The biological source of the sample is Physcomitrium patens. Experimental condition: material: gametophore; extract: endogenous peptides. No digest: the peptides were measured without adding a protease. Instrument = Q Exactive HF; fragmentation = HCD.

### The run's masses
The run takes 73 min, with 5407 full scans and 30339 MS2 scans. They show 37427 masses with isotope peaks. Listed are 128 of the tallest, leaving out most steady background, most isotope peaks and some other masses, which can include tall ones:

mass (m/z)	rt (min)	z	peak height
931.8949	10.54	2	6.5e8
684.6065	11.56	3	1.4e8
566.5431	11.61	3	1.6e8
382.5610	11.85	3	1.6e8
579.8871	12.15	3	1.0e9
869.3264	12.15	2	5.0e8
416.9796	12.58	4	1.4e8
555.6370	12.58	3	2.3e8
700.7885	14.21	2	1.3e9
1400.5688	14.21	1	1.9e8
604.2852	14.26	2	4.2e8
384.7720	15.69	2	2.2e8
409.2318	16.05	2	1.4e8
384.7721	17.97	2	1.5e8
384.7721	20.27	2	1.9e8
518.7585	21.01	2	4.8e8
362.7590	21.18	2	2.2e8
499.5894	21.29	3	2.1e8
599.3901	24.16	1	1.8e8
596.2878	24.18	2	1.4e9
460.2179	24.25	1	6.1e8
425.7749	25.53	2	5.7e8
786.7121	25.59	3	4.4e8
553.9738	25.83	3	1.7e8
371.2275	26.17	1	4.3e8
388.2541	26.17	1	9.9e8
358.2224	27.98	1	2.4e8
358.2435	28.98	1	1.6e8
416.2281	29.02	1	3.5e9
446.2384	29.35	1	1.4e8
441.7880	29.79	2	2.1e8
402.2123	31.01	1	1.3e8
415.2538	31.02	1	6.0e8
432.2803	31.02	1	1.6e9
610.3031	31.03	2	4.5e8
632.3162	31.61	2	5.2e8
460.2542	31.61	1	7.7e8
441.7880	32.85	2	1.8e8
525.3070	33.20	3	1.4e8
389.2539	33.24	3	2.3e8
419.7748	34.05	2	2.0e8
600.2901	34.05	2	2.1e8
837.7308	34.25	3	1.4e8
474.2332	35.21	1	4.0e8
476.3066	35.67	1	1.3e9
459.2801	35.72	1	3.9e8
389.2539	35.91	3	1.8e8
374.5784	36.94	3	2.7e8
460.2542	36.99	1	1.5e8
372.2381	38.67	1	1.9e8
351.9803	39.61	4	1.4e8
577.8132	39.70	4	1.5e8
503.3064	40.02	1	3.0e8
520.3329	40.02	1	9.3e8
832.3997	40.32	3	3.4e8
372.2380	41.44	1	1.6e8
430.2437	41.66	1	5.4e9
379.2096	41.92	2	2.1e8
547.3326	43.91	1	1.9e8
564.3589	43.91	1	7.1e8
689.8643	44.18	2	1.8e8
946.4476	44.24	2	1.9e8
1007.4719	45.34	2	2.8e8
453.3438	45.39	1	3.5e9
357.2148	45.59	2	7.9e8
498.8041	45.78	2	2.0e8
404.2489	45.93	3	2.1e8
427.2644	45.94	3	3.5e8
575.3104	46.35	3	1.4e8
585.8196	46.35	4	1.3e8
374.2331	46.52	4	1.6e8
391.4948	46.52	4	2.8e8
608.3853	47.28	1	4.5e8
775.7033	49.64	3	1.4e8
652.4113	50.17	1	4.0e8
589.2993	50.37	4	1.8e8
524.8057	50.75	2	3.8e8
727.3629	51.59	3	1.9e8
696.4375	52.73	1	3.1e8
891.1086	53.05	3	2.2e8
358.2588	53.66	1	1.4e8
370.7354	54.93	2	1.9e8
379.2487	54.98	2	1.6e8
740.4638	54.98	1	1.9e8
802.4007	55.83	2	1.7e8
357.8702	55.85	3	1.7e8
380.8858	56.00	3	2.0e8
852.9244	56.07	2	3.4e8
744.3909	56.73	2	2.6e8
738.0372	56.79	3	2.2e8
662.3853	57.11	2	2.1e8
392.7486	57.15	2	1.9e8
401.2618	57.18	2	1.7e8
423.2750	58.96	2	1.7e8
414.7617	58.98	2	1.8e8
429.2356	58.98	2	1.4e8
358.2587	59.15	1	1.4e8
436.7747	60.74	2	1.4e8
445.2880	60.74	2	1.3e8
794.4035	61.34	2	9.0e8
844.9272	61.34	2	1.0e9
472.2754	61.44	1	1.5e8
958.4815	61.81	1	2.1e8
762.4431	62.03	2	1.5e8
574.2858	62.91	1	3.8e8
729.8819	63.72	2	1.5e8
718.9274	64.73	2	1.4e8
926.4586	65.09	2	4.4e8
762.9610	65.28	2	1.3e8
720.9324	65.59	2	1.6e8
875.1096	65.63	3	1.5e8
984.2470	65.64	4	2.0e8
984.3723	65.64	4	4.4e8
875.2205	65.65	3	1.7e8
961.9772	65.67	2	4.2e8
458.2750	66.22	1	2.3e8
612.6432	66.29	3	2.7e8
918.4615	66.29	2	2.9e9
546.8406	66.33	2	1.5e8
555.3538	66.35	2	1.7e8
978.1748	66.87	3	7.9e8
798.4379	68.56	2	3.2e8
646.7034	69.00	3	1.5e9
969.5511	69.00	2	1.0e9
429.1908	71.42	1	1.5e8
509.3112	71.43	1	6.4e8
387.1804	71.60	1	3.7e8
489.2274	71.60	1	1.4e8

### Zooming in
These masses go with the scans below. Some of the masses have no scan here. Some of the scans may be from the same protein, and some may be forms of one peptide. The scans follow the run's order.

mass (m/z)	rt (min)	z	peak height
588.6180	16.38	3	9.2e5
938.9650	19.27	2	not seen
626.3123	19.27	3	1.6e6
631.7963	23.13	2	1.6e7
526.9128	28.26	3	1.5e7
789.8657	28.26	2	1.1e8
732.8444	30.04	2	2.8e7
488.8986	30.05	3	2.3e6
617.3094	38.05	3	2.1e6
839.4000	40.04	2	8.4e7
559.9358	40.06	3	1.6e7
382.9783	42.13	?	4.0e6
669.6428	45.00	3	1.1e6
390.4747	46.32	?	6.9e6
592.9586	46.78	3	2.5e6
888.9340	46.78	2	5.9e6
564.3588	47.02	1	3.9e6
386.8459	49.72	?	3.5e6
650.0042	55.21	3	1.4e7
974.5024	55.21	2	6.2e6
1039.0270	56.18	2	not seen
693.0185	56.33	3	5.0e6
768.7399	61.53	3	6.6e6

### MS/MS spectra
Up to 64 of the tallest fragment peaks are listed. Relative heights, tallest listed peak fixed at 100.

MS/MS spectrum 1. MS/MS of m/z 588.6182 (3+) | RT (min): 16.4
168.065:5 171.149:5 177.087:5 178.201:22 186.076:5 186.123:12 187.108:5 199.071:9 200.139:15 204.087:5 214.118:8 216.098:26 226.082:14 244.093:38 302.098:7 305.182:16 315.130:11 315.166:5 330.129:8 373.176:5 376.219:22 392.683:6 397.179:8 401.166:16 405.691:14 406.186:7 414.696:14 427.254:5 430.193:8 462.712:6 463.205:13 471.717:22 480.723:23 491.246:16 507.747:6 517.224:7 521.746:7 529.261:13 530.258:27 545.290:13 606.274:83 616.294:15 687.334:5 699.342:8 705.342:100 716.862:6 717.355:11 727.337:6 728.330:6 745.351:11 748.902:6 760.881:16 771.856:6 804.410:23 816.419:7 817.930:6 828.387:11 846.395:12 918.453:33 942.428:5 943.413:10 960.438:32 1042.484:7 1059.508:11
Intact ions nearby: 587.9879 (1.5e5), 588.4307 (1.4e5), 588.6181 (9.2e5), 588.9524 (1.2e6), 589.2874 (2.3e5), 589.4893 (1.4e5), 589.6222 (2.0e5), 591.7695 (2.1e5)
Proposed sequence: NEAKSNTTNVVDDAKSA - 99%
Source protein: Uncharacterized protein (LOC112272658, A0A2K1IX92)
Peak identities:
  177.087 y2
  186.123 int NV-CO
  200.139 int AK
  214.118 int NV
  216.098 a2
  226.082 b2-H2O
  244.093 b2
  302.098 int DDA
  305.182 y3
  315.130 b3
  315.166 int TNV
  330.129 int VDD
  373.176 b7 2+
  376.219 y4
  401.166 int VDDA
  414.696 b8-H2O 2+
  430.193 int DDAK
  471.717 b9-H2O 2+
  480.723 b9 2+
  491.246 y5
  521.746 b10-NH3 2+
  530.258 b5
  606.274 y6
  687.334 y7-H2O
  705.342 y7
  717.355 a7
  727.337 b7-H2O
  745.351 b7
  760.881 y15 2+
  804.410 y8
  828.387 b8-H2O
  846.395 b8
  918.453 y9
  942.428 b9-H2O
  943.413 b9-NH3
  960.438 b9
  1042.484 b10-NH3
  1059.508 b10

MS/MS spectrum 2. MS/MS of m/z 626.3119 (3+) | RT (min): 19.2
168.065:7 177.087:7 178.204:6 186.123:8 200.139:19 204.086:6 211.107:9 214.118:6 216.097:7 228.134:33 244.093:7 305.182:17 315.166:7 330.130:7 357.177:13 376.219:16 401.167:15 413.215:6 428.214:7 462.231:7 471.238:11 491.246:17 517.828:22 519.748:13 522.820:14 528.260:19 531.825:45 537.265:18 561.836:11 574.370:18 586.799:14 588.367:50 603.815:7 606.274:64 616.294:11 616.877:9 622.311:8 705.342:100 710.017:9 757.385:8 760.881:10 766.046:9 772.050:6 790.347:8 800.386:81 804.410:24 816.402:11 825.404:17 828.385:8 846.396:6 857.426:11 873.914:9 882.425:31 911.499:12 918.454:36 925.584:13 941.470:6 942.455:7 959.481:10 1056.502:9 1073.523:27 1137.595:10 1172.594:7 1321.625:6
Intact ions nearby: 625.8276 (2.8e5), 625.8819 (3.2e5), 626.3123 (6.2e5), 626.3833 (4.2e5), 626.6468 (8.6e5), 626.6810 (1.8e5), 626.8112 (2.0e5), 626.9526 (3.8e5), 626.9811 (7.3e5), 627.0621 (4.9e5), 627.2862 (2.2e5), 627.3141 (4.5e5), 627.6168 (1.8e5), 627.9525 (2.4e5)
Compared with scan 1, the neutral mass is about 113.08 Da heavier. The peaks in common include scan 1's y3, y4, y5, y6, y7, y8, y9 and y15 2+. Shifted by that mass, divided by the ion's charge: that scan's b2 to 357.177 (b3 here), b3 to 428.214 (b4 here), b8 to 959.481 (b9 here), b9 to 1073.523 (b10 here), b9 2+ to 537.265 (b10 2+ here).
Proposed sequence: INEAKSNTTNVVDDAKSA - 99%
Source protein: Uncharacterized protein (LOC112272658, A0A2K1IX92)
Peak identities:
  177.087 y2
  186.123 int NV-CO
  200.139 a2
  211.107 b2-NH3
  214.118 int NV
  216.097 int NT
  228.134 b2
  244.093 int NE
  305.182 y3
  315.166 int TNV
  330.130 int VDD
  357.177 b3
  376.219 y4
  401.167 int VDDA
  428.214 b4
  471.238 b9-H2O 2+
  491.246 y5
  528.260 b10-H2O 2+
  537.265 b10 2+
  586.799 b11 2+
  606.274 y6
  705.342 y7
  757.385 b7
  760.881 y15 2+
  804.410 y8
  816.402 y16-H2O 2+
  825.404 y16 2+
  873.914 y17-NH3 2+
  882.425 y17 2+
  918.454 y9
  941.470 b9-H2O
  942.455 b9-NH3
  959.481 b9
  1056.502 b10-NH3
  1073.523 b10
  1172.594 b11
  1321.625 y13

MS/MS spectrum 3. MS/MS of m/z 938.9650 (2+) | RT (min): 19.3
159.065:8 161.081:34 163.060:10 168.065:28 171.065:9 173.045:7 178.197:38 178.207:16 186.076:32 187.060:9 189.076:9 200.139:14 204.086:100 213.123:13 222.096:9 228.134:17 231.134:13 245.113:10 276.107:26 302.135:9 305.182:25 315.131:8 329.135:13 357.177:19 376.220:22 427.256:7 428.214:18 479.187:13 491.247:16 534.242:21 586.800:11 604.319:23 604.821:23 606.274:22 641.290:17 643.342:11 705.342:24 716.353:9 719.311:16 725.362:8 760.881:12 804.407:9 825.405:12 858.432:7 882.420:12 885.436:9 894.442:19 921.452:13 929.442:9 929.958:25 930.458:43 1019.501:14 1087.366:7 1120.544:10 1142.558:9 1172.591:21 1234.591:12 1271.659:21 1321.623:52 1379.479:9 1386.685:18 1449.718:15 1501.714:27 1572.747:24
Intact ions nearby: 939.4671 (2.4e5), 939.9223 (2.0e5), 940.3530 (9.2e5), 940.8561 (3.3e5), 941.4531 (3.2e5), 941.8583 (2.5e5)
Same neutral mass as scan 2, in a different charge state and at about the same time. Recurring here: that scan's y5, y6, y7, y8, y13, y15 2+, y16 2+ and y17 2+.
Proposed sequence: INEAKSNTTNVVDDAKSA - 99%
Source protein: Uncharacterized protein (LOC112272658, A0A2K1IX92)
Peak identities:
  200.139 a2
  228.134 b2
  305.182 y3
  315.131 int NEA
  357.177 b3
  376.220 y4
  428.214 b4
  491.247 y5
  586.800 b11 2+
  606.274 y6
  643.342 b6
  705.342 y7
  716.353 y14-H2O 2+
  725.362 y14 2+
  760.881 y15 2+
  804.407 y8
  825.405 y16 2+
  858.432 b8
  882.420 y17 2+
  885.436 b17-H2O 2+
  894.442 b17 2+
  929.958 parent-H2O 2+
  930.458 parent-NH3 2+
  1019.501 y10
  1120.544 y11
  1172.591 b11
  1234.591 y12
  1271.659 b12
  1321.623 y13
  1386.685 b13
  1449.718 y14
  1501.714 b14
  1572.747 b15

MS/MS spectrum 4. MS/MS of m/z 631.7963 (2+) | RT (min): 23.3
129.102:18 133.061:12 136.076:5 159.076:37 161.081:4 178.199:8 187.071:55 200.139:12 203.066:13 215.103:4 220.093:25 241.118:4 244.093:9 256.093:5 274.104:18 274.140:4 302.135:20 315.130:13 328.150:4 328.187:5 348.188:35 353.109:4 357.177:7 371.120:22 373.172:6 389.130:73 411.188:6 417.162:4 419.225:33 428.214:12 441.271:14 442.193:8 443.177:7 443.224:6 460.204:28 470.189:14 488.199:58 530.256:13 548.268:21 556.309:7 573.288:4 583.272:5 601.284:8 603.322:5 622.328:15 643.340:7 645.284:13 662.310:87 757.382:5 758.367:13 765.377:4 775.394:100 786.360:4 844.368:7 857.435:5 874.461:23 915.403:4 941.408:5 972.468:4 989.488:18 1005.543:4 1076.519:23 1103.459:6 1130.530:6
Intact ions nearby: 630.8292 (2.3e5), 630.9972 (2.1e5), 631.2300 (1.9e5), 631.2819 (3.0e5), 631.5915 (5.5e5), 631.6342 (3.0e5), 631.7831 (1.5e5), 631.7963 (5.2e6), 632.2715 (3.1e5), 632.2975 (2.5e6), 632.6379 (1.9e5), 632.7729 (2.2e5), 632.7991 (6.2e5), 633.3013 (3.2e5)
Proposed sequence: DASDVINEAKSN - 99%
Source protein: Uncharacterized protein (LOC112272658, A0A2K1IX92)
Peak identities:
  133.061 y1
  159.076 a2
  187.071 b2
  200.139 int AK
  203.066 y2-NH3
  215.103 int DV
  220.093 y2
  244.093 int NE
  256.093 b3-H2O
  274.104 b3
  302.135 int SDV
  315.130 int NEA
  328.187 int DVI
  348.188 y3
  357.177 int INE
  371.120 b4-H2O
  373.172 int ASDV
  389.130 b4
  419.225 y4
  428.214 int INEA
  443.224 int NEAK
  460.204 a5
  470.189 b5-H2O
  488.199 b5
  530.256 y5-H2O
  548.268 y5
  573.288 a6
  583.272 b6-H2O
  601.284 b6
  645.284 y6-NH3
  662.310 y6
  757.382 y7-H2O
  758.367 y7-NH3
  775.394 y7
  844.368 b8
  857.435 y8-NH3
  874.461 y8
  915.403 b9
  972.468 y9-NH3
  989.488 y9
  1076.519 y10
  1130.530 b11

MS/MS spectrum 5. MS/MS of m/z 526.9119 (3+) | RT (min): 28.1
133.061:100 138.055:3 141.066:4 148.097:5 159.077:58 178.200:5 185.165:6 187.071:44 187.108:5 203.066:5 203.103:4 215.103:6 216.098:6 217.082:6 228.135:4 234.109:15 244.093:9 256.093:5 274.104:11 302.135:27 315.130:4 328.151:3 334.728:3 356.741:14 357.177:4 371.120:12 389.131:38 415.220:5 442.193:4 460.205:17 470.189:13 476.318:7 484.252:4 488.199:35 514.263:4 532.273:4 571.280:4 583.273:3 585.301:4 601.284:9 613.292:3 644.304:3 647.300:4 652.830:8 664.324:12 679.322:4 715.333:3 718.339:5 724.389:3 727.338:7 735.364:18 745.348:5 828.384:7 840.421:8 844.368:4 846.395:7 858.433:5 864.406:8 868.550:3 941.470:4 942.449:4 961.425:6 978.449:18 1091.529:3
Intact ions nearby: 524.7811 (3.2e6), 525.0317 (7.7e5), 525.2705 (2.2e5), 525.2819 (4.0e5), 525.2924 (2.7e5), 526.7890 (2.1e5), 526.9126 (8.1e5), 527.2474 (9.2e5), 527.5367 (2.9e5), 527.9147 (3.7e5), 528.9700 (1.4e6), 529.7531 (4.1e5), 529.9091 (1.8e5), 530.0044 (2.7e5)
Compared with scan 4, this peptide measures about 316.14 Da heavier. The peaks in common include that scan's b2, b3, b4, b5, b6, b8 and y1. Moved by the same mass: that scan's y3 to 664.324 (y6 here), y4 to 735.364 (y7 here), y5 to 864.406 (y8 here), y6 to 978.449 (y9 here), y7 to 1091.529 (y10 here).
Proposed sequence: DASDVINEAKSNTTN - 99%
Source protein: Uncharacterized protein (LOC112272658, A0A2K1IX92)
Peak identities:
  133.061 y1
  159.077 a2
  187.071 b2
  187.108 int DV-CO
  203.066 int SD
  203.103 int TT
  215.103 int DV
  216.098 y2-H2O
  217.082 y2-NH3
  228.135 int IN
  234.109 y2
  244.093 int NE
  256.093 b3-H2O
  274.104 b3
  302.135 int SDV
  315.130 int NEA
  357.177 int INE
  371.120 b4-H2O
  389.131 b4
  415.220 int SDVI
  460.205 a5
  470.189 b5-H2O
  488.199 b5
  583.273 b6-H2O
  601.284 b6
  647.300 y6-NH3
  664.324 y6
  715.333 b7
  718.339 y7-NH3
  735.364 y7
  844.368 b8
  846.395 y8-H2O
  864.406 y8
  961.425 y9-NH3
  978.449 y9
  1091.529 y10

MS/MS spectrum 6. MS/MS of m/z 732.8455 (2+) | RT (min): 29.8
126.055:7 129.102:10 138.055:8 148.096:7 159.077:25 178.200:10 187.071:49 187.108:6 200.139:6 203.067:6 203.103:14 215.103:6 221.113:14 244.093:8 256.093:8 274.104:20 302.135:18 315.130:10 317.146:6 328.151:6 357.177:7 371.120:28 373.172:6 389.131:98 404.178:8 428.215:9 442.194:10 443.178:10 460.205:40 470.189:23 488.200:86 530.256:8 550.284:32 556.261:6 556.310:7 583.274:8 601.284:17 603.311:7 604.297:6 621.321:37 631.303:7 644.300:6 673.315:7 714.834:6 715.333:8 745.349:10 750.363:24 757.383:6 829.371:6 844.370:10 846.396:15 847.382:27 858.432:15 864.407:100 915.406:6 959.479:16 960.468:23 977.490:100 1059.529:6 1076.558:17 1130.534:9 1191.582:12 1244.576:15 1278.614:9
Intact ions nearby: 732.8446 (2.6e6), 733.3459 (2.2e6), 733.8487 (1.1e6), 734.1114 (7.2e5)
Compared with scan 5, the neutral mass is about 114.04 Da lighter. Recurring here: that scan's b2, b3, b4, b5, b6, b7 and b8. Shifted by that mass: that scan's y6 to 550.284 (y5 here), y7 to 621.321 (y6 here), y8 to 750.363 (y7 here), y9 to 864.407 (y8 here), y10 to 977.490 (y9 here).
Proposed sequence: DASDVINEAKSNTT - 99%
Source protein: Uncharacterized protein (LOC112272658, A0A2K1IX92)
Peak identities:
  159.077 a2
  187.071 b2
  187.108 int DV-CO
  200.139 int AK
  203.067 int SD
  203.103 y2-H2O
  215.103 int DV
  221.113 y2
  244.093 int NE
  256.093 b3-H2O
  274.104 b3
  302.135 int SDV
  315.130 int NEA
  317.146 y3-H2O
  357.177 int INE
  371.120 b4-H2O
  373.172 int ASDV
  389.131 b4
  404.178 y4-H2O
  428.215 int INEA
  460.205 a5
  470.189 b5-H2O
  488.200 b5
  550.284 y5
  583.274 b6-H2O
  601.284 b6
  603.311 y6-H2O
  604.297 y6-NH3
  621.321 y6
  631.303 y12-NH3 2+
  673.315 b13 2+
  715.333 b7
  750.363 y7
  844.370 b8
  846.396 y8-H2O
  847.382 y8-NH3
  864.407 y8
  915.406 b9
  959.479 y9-H2O
  960.468 y9-NH3
  977.490 y9
  1059.529 y10-NH3
  1076.558 y10
  1130.534 b11
  1191.582 y11
  1244.576 b12
  1278.614 y12

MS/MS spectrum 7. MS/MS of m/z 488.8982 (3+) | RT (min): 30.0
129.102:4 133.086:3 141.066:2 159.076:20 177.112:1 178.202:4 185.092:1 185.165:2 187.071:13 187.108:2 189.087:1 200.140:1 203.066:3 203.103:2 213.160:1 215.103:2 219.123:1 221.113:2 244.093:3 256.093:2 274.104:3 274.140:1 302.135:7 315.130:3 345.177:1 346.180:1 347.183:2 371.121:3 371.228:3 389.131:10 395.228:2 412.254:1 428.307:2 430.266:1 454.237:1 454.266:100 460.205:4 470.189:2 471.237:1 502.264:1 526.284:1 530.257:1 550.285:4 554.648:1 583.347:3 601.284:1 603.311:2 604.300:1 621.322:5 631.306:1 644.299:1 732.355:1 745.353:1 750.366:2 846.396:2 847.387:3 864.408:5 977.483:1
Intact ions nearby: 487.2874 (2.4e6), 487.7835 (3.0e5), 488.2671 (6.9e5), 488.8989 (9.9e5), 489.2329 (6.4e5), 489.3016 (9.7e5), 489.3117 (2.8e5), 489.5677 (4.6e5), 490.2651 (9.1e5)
The same neutral mass as scan 6, in a different charge state and at about the same time. Recurring here: scan 6's b3, b4, b6, y2, y5, y6, y7 and y8.
Proposed sequence: DASDVINEAKSNTT - 99%
Source protein: Uncharacterized protein (LOC112272658, A0A2K1IX92)
Peak identities:
  159.076 a2
  187.071 b2
  203.103 y2-H2O
  221.113 y2
  256.093 b3-H2O
  274.104 b3
  302.135 int SDV
  315.130 int NEA
  371.121 b4-H2O
  389.131 b4
  470.189 b5-H2O
  550.285 y5
  601.284 b6
  603.311 y6-H2O
  604.300 y6-NH3
  621.322 y6
  631.306 y12-NH3 2+
  732.355 y7-H2O
  750.366 y7
  846.396 y8-H2O
  847.387 y8-NH3
  864.408 y8

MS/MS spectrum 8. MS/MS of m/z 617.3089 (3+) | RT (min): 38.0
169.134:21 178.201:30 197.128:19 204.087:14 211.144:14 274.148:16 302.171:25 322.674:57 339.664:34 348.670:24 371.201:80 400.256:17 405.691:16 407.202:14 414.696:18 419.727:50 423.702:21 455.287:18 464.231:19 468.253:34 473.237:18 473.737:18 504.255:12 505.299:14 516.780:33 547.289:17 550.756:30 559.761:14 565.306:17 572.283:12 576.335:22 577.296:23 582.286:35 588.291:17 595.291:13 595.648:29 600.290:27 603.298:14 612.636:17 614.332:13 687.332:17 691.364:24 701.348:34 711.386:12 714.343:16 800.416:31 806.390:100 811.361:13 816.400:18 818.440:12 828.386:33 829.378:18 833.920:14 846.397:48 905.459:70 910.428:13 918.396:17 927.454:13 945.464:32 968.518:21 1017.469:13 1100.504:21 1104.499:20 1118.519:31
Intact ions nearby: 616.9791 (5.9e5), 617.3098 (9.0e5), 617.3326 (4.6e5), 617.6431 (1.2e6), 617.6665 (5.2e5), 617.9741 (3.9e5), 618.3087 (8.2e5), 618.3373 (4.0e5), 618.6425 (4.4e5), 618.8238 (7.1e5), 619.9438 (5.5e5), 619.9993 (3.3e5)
Proposed sequence: EAKSNTTNVVDDAKSALS - 90%
Source protein: Uncharacterized protein (LOC112272658, A0A2K1IX92)
Peak identities:
  400.256 int KSAL
  414.696 b8-H2O 2+
  423.702 b8 2+
  464.231 b9-H2O 2+
  473.237 b9 2+
  473.737 b9 2+ M+1
  505.299 y5
  576.335 y6
  691.364 y7
  714.343 b7-H2O
  806.390 y8
  816.400 b16 2+
  828.386 b8-H2O
  846.397 b8
  905.459 y9
  927.454 b9-H2O
  945.464 b9

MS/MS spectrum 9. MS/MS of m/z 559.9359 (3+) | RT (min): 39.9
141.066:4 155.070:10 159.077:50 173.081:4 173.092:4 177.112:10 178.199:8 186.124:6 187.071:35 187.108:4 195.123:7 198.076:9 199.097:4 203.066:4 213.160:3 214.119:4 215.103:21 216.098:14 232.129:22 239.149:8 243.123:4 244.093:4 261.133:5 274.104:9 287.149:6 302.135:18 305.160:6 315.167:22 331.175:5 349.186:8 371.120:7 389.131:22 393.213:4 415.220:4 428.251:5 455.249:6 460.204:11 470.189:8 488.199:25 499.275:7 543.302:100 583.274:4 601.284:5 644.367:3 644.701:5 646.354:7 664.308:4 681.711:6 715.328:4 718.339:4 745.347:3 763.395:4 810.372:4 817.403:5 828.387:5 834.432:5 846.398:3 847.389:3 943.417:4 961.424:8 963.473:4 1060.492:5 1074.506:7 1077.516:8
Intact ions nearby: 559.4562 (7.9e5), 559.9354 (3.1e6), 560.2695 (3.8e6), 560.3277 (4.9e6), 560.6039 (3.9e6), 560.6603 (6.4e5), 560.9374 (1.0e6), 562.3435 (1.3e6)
Compared with scan 5, the neutral mass is about 99.07 Da heavier. The peaks in common include that scan's b2, b3, b4, b5, b6 and b7. Shifted by that mass: scan 5's y1 to 232.129 (y2 here), y6 to 763.395 (y7 here), y7 to 834.432 (y8 here), y8 to 963.473 (y9 here), y9 to 1077.516 (y10 here).
Proposed sequence: DASDVINEAKSNTTNV - 99%
Source protein: Uncharacterized protein (LOC112272658, A0A2K1IX92)
Peak identities:
  159.077 a2
  187.071 b2
  203.066 int SD
  213.160 int VI
  214.119 y2-H2O
  215.103 y2-NH3
  216.098 int NT
  232.129 y2
  244.093 int NE
  274.104 b3
  302.135 int SDV
  315.167 y3-H2O
  371.120 b4-H2O
  389.131 b4
  415.220 int SDVI
  460.204 a5
  470.189 b5-H2O
  488.199 b5
  583.274 b6-H2O
  601.284 b6
  664.308 b13-H2O 2+
  715.328 b7
  763.395 y7
  817.403 y8-NH3
  834.432 y8
  963.473 y9
  1060.492 y10-NH3
  1077.516 y10

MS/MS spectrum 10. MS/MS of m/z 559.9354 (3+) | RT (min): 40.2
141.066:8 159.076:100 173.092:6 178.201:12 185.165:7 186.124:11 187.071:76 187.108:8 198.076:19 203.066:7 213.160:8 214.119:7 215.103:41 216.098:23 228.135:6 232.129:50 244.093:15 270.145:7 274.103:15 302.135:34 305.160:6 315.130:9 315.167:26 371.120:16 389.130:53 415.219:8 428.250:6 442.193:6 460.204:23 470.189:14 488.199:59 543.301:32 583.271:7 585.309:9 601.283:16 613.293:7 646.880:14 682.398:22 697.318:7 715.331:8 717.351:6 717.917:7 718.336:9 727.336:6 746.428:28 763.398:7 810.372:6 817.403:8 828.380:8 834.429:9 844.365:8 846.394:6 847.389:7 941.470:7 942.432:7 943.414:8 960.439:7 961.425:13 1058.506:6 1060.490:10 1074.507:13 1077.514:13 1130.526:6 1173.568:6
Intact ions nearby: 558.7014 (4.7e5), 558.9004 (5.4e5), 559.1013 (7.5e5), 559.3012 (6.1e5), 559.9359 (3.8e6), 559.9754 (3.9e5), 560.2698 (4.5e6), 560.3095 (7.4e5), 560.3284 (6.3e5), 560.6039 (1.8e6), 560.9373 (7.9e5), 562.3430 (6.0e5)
The same precursor as scan 9 and at about the same time. Shared peaks include scan 9's b4, b5, b6, b7, y2, y7, y8 and y10.
Proposed sequence: DASDVINEAKSNTTNV - 99%
Source protein: Uncharacterized protein (LOC112272658, A0A2K1IX92)
Peak identities:
  159.076 a2
  185.165 int VI-CO
  187.071 b2
  203.066 int SD
  213.160 int VI
  214.119 y2-H2O
  215.103 y2-NH3
  216.098 int NT
  228.135 int IN
  232.129 y2
  244.093 int NE
  274.103 b3
  302.135 int SDV
  315.130 int NEA
  315.167 y3-H2O
  371.120 b4-H2O
  389.130 b4
  415.219 int SDVI
  460.204 a5
  470.189 b5-H2O
  488.199 b5
  583.271 b6-H2O
  601.283 b6
  697.318 b7-H2O
  715.331 b7
  763.398 y7
  817.403 y8-NH3
  834.429 y8
  844.365 b8
  1060.490 y10-NH3
  1077.514 y10
  1130.526 b11
  1173.568 y11-NH3

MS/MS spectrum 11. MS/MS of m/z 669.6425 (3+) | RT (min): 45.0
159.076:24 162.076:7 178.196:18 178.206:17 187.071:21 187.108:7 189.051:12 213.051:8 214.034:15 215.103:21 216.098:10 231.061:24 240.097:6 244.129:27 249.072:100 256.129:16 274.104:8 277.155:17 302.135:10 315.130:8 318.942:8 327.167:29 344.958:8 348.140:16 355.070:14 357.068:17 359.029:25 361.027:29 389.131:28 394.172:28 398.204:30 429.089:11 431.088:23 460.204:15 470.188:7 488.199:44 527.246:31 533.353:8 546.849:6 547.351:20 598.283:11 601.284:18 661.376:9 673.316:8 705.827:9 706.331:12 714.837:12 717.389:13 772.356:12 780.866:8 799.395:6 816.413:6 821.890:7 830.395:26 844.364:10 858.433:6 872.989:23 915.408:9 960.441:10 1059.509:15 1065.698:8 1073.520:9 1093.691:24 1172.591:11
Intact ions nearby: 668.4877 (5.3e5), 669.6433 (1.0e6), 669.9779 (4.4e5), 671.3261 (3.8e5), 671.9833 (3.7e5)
Compared with scan 9, the neutral mass is about 329.12 Da heavier. Recurring here: that scan's b2, b3, b4, b5 and b6.
Proposed sequence: DASDVINEAKSNTTNVVDD - 99%
Source protein: Uncharacterized protein (LOC112272658, A0A2K1IX92)
Peak identities:
  159.076 a2
  187.071 b2
  231.061 y2-H2O
  249.072 y2
  274.104 b3
  302.135 int SDV
  315.130 int NEA
  348.140 y3
  389.131 b4
  460.204 a5
  470.188 b5-H2O
  488.199 b5
  601.284 b6
  673.316 b13 2+
  714.837 b14-H2O 2+
  772.356 b15-NH3 2+
  780.866 b15 2+
  821.890 b16-NH3 2+
  830.395 b16 2+
  844.364 b8
  915.408 b9

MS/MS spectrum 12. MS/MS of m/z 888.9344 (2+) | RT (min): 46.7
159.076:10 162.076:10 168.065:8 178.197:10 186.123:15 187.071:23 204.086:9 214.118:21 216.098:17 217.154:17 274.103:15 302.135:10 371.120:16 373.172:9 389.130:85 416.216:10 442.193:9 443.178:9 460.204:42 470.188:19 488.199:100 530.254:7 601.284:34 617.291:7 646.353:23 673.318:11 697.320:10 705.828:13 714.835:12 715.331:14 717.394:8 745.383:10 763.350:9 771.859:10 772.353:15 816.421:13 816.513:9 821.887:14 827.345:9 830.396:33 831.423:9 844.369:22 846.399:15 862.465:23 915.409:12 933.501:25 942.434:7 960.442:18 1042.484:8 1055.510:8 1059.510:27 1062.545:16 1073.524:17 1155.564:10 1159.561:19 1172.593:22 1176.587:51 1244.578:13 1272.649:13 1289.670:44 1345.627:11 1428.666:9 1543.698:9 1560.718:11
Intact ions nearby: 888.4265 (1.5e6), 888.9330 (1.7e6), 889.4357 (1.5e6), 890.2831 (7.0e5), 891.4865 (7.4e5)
Against scan 9, the neutral mass is about 99.07 Da heavier. Recurring here: that scan's b2, b3, b4, b5, b6 and b7. Moved by the same mass: scan 9's y7 to 862.465 (y8 here), y8 to 933.501 (y9 here), y9 to 1062.545 (y10 here), y10 to 1176.587 (y11 here).
Proposed sequence: DASDVINEAKSNTTNVV - 99%
Source protein: Uncharacterized protein (LOC112272658, A0A2K1IX92)
Peak identities:
  159.076 a2
  186.123 int NV-CO
  187.071 b2
  214.118 int NV
  216.098 int NT
  217.154 y2
  274.103 b3
  302.135 int SDV
  371.120 b4-H2O
  373.172 int ASDV
  389.130 b4
  416.216 int EAKS
  460.204 a5
  470.188 b5-H2O
  488.199 b5
  601.284 b6
  673.318 b13 2+
  697.320 b7-H2O
  714.835 b14-H2O 2+
  715.331 b7
  771.859 b15-H2O 2+
  772.353 b15-NH3 2+
  821.887 b16-NH3 2+
  827.345 b8-NH3
  830.396 b16 2+
  831.423 y16 2+
  844.369 b8
  862.465 y8
  915.409 b9
  933.501 y9
  1062.545 y10
  1159.561 y11-NH3
  1176.587 y11
  1244.578 b12
  1272.649 y12-NH3
  1289.670 y12
  1345.627 b13
  1428.666 b14-H2O
  1543.698 b15-NH3
  1560.718 b15

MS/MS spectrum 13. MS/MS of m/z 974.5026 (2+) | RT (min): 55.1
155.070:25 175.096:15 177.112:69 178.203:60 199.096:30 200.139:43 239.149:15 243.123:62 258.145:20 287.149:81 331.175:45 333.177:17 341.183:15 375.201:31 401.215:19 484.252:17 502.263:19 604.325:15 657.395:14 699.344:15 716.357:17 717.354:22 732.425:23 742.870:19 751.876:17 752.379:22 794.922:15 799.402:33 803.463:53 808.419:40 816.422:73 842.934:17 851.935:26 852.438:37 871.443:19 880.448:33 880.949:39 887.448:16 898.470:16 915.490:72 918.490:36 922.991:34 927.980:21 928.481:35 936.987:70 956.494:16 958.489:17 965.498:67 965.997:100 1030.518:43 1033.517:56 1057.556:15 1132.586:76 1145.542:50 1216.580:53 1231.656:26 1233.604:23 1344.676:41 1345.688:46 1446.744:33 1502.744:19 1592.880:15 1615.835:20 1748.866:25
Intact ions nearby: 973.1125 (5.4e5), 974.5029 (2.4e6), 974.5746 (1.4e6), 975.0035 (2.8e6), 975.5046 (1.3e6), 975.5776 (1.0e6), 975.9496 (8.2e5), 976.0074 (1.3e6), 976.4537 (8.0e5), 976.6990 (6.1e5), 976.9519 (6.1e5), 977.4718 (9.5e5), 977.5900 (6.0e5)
Proposed sequence: AKSNTTNVVDDAKSALSGLG - 99%
Source protein: Uncharacterized protein (LOC112272658, A0A2K1IX92)
Peak identities:
  200.139 b2
  258.145 int LSG
  333.177 y4
  401.215 b4
  484.252 b5-H2O
  502.263 b5
  604.325 y7
  699.344 b7-H2O
  716.357 b14 2+
  717.354 b7
  732.425 y8
  742.870 b15-H2O 2+
  751.876 b15 2+
  752.379 b15 2+ M+1
  799.402 b8-NH3
  803.463 y9
  808.419 b16 2+
  816.422 b8
  842.934 b17-H2O 2+
  851.935 b17 2+
  852.438 b17 2+ M+1
  871.443 b18-H2O 2+
  880.448 b18 2+
  880.949 b18 2+ M+1
  898.470 b9-NH3
  915.490 b9
  918.490 y10
  927.980 b19-H2O 2+
  928.481 b19-NH3 2+
  936.987 b19 2+
  965.498 parent-H2O 2+
  965.997 parent-NH3 2+
  1030.518 b10
  1033.517 y11
  1132.586 y12
  1145.542 b11
  1216.580 b12
  1231.656 y13
  1344.676 b13
  1345.688 y14
  1446.744 y15
  1502.744 b15
  1615.835 b16
  1748.866 y18

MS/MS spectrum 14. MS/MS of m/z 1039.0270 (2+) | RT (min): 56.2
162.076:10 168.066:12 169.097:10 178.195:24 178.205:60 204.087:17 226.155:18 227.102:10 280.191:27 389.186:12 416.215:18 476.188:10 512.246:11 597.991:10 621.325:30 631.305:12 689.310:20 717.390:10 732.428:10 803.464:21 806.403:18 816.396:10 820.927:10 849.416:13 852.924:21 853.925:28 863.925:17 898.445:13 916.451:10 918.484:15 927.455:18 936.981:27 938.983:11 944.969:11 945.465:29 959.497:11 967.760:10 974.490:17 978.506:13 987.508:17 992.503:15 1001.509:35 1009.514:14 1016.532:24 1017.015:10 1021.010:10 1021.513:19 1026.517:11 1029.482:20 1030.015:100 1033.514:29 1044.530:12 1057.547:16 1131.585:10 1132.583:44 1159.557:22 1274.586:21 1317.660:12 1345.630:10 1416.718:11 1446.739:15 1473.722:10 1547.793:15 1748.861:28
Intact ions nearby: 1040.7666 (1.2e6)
Relative to scan 13, this peptide measures about 129.05 Da heavier. Shared peaks include scan 13's y8, y9, y10, y11, y12, y15 and y18. Shifted by that mass: that scan's b5 to 631.305 (b6 here), b8 to 945.465 (b9 here), b9 to 1044.530 (b10 here), b10 to 1159.557 (b11 here), b11 to 1274.586 (b12 here).
Proposed sequence: EAKSNTTNVVDDAKSALSGLG - 99%
Source protein: Uncharacterized protein (LOC112272658, A0A2K1IX92)
Peak identities:
  416.215 b4
  512.246 b5-H2O
  631.305 b6
  732.428 y8
  803.464 y9
  816.396 b16 2+
  863.925 b17-H2O 2+
  916.451 b18 2+
  918.484 y10
  927.455 b9-H2O
  938.983 y19 2+
  944.969 b19 2+
  945.465 b9
  974.490 y20 2+
  992.503 b20-H2O 2+
  1001.509 b20 2+
  1016.532 a10
  1026.517 b10-H2O
  1030.015 parent-H2O 2+
  1033.514 y11
  1044.530 b10
  1132.583 y12
  1159.557 b11
  1274.586 b12
  1345.630 b13
  1446.739 y15
  1473.722 b14
  1547.793 y16
  1748.861 y18

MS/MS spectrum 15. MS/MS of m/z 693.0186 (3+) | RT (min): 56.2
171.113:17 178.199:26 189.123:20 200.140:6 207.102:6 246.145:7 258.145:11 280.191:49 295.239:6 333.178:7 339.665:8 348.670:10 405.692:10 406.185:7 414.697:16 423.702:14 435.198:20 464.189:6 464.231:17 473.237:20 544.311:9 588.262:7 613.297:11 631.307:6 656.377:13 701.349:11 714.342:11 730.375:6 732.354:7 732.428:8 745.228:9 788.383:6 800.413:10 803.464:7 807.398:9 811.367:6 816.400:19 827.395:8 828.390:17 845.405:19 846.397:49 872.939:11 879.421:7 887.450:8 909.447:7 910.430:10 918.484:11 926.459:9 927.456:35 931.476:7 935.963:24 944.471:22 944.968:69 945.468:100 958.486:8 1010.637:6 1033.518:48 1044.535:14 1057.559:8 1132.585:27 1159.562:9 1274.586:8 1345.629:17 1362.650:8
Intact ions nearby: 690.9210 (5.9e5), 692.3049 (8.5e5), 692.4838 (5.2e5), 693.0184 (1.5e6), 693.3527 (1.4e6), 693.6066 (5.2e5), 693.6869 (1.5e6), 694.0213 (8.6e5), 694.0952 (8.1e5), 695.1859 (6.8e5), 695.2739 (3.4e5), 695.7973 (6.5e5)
Same neutral mass as scan 14, in a different charge state and at about the same time. Shared peaks include that scan's b13, b16 2+, b19 2+, y8, y9, y10, y11 and y12.
Proposed sequence: EAKSNTTNVVDDAKSALSGLG - 99%
Source protein: Uncharacterized protein (LOC112272658, A0A2K1IX92)
Peak identities:
  171.113 y2-H2O
  189.123 y2
  200.140 int AK
  246.145 y3
  258.145 int LSG
  333.178 y4
  414.697 b8-H2O 2+
  423.702 b8 2+
  464.231 b9-H2O 2+
  473.237 b9 2+
  613.297 b6-H2O
  631.307 b6
  714.342 b7-H2O
  732.354 b7
  732.428 y8
  803.464 y9
  807.398 b16-H2O 2+
  816.400 b16 2+
  828.390 b8-H2O
  846.397 b8
  872.939 b17 2+
  918.484 y10
  927.456 b9-H2O
  935.963 b19-H2O 2+
  944.968 b19 2+
  945.468 b9
  1033.518 y11
  1044.535 b10
  1132.585 y12
  1159.562 b11
  1274.586 b12
  1345.629 b13

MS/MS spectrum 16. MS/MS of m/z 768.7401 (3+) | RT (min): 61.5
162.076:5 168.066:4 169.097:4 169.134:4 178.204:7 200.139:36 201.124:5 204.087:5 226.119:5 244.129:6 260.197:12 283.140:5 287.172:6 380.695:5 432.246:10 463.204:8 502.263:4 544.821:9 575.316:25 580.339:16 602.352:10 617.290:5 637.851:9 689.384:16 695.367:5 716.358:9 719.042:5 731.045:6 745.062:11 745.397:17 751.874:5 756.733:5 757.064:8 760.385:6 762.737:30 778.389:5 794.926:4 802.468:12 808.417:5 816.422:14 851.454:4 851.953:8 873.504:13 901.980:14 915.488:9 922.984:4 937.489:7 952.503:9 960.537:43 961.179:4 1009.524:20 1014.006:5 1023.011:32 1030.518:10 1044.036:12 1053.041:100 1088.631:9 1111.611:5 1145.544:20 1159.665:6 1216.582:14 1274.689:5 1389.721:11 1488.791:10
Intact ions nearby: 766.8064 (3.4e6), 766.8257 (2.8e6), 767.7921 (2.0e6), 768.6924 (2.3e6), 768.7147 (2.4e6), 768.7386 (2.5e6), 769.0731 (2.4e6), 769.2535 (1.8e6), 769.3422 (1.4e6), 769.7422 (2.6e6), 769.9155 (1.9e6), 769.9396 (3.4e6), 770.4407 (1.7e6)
Relative to scan 13, the neutral mass is about 356.21 Da heavier. The peaks in common include scan 13's b8, b9, b10, b11, b12, b14 2+, b15 2+ and b16 2+. Shifted by that mass: scan 13's y4 to 689.384 (y7 here), y7 to 960.537 (y10 here), y8 to 1088.631 (y11 here), y9 to 1159.665 (y12 here), y10 to 1274.689 (y13 here).
Proposed sequence: AKSNTTNVVDDAKSALSGLGDKL - 99%
Source protein: Uncharacterized protein (LOC112272658, A0A2K1IX92)
Peak identities:
  200.139 b2
  201.124 int LS
  244.129 int DK
  260.197 y2
  287.172 b3
  432.246 y4
  502.263 b5
  544.821 y11 2+
  580.339 y12 2+
  602.352 y6
  637.851 y13 2+
  689.384 y7
  695.367 y14 2+
  716.358 b14 2+
  745.062 y22 3+
  745.397 y22 3+ M+1
  751.874 b15 2+
  762.737 parent-H2O 3+
  802.468 y8
  808.417 b16 2+
  816.422 b8
  851.454 y17 2+
  851.953 y17 2+ M+1
  873.504 y9
  901.980 y18 2+
  915.488 b9
  952.503 y19 2+
  960.537 y10
  1009.524 y20 2+
  1014.006 b21-H2O 2+
  1023.011 b21 2+
  1030.518 b10
  1044.036 y21-H2O 2+
  1053.041 y21 2+
  1088.631 y11
  1145.544 b11
  1159.665 y12
  1216.582 b12
  1274.689 y13
  1389.721 y14
  1488.791 y15

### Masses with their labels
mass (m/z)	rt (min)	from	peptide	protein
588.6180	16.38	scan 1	NEAKSNTTNVVDDAKSA	Uncharacterized protein (A0A2K1IX92)
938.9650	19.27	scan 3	INEAKSNTTNVVDDAKSA	Uncharacterized protein (A0A2K1IX92)
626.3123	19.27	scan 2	INEAKSNTTNVVDDAKSA	Uncharacterized protein (A0A2K1IX92)
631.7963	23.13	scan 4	DASDVINEAKSN	Uncharacterized protein (A0A2K1IX92)
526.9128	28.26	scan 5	DASDVINEAKSNTTN	Uncharacterized protein (A0A2K1IX92)
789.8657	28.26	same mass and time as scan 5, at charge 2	DASDVINEAKSNTTN	Uncharacterized protein (A0A2K1IX92)
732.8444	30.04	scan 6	DASDVINEAKSNTT	Uncharacterized protein (A0A2K1IX92)
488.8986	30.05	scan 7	DASDVINEAKSNTT	Uncharacterized protein (A0A2K1IX92)
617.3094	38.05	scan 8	EAKSNTTNVVDDAKSALS	Uncharacterized protein (A0A2K1IX92)
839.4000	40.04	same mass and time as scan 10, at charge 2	DASDVINEAKSNTTNV	Uncharacterized protein (A0A2K1IX92)
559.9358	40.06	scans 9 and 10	DASDVINEAKSNTTNV	Uncharacterized protein (A0A2K1IX92)
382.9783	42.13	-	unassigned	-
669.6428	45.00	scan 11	DASDVINEAKSNTTNVVDD	Uncharacterized protein (A0A2K1IX92)
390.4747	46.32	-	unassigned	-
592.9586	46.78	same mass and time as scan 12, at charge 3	DASDVINEAKSNTTNVV	Uncharacterized protein (A0A2K1IX92)
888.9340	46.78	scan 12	DASDVINEAKSNTTNVV	Uncharacterized protein (A0A2K1IX92)
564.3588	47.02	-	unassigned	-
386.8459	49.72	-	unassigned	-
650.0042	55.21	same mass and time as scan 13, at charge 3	AKSNTTNVVDDAKSALSGLG	Uncharacterized protein (A0A2K1IX92)
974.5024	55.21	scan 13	AKSNTTNVVDDAKSALSGLG	Uncharacterized protein (A0A2K1IX92)
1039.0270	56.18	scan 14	EAKSNTTNVVDDAKSALSGLG	Uncharacterized protein (A0A2K1IX92)
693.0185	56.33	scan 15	EAKSNTTNVVDDAKSALSGLG	Uncharacterized protein (A0A2K1IX92)
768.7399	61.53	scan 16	AKSNTTNVVDDAKSALSGLGDKL	Uncharacterized protein (A0A2K1IX92)

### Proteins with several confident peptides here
- Scans 1, 2, 3, 4, 5, 6, 7, 8, 9, 10, 11, 12, 13, 14, 15 and 16: 12 peptides of Uncharacterized protein (LOC112272658, A0A2K1IX92). These scans cover residues 201-231 of its 278 residues.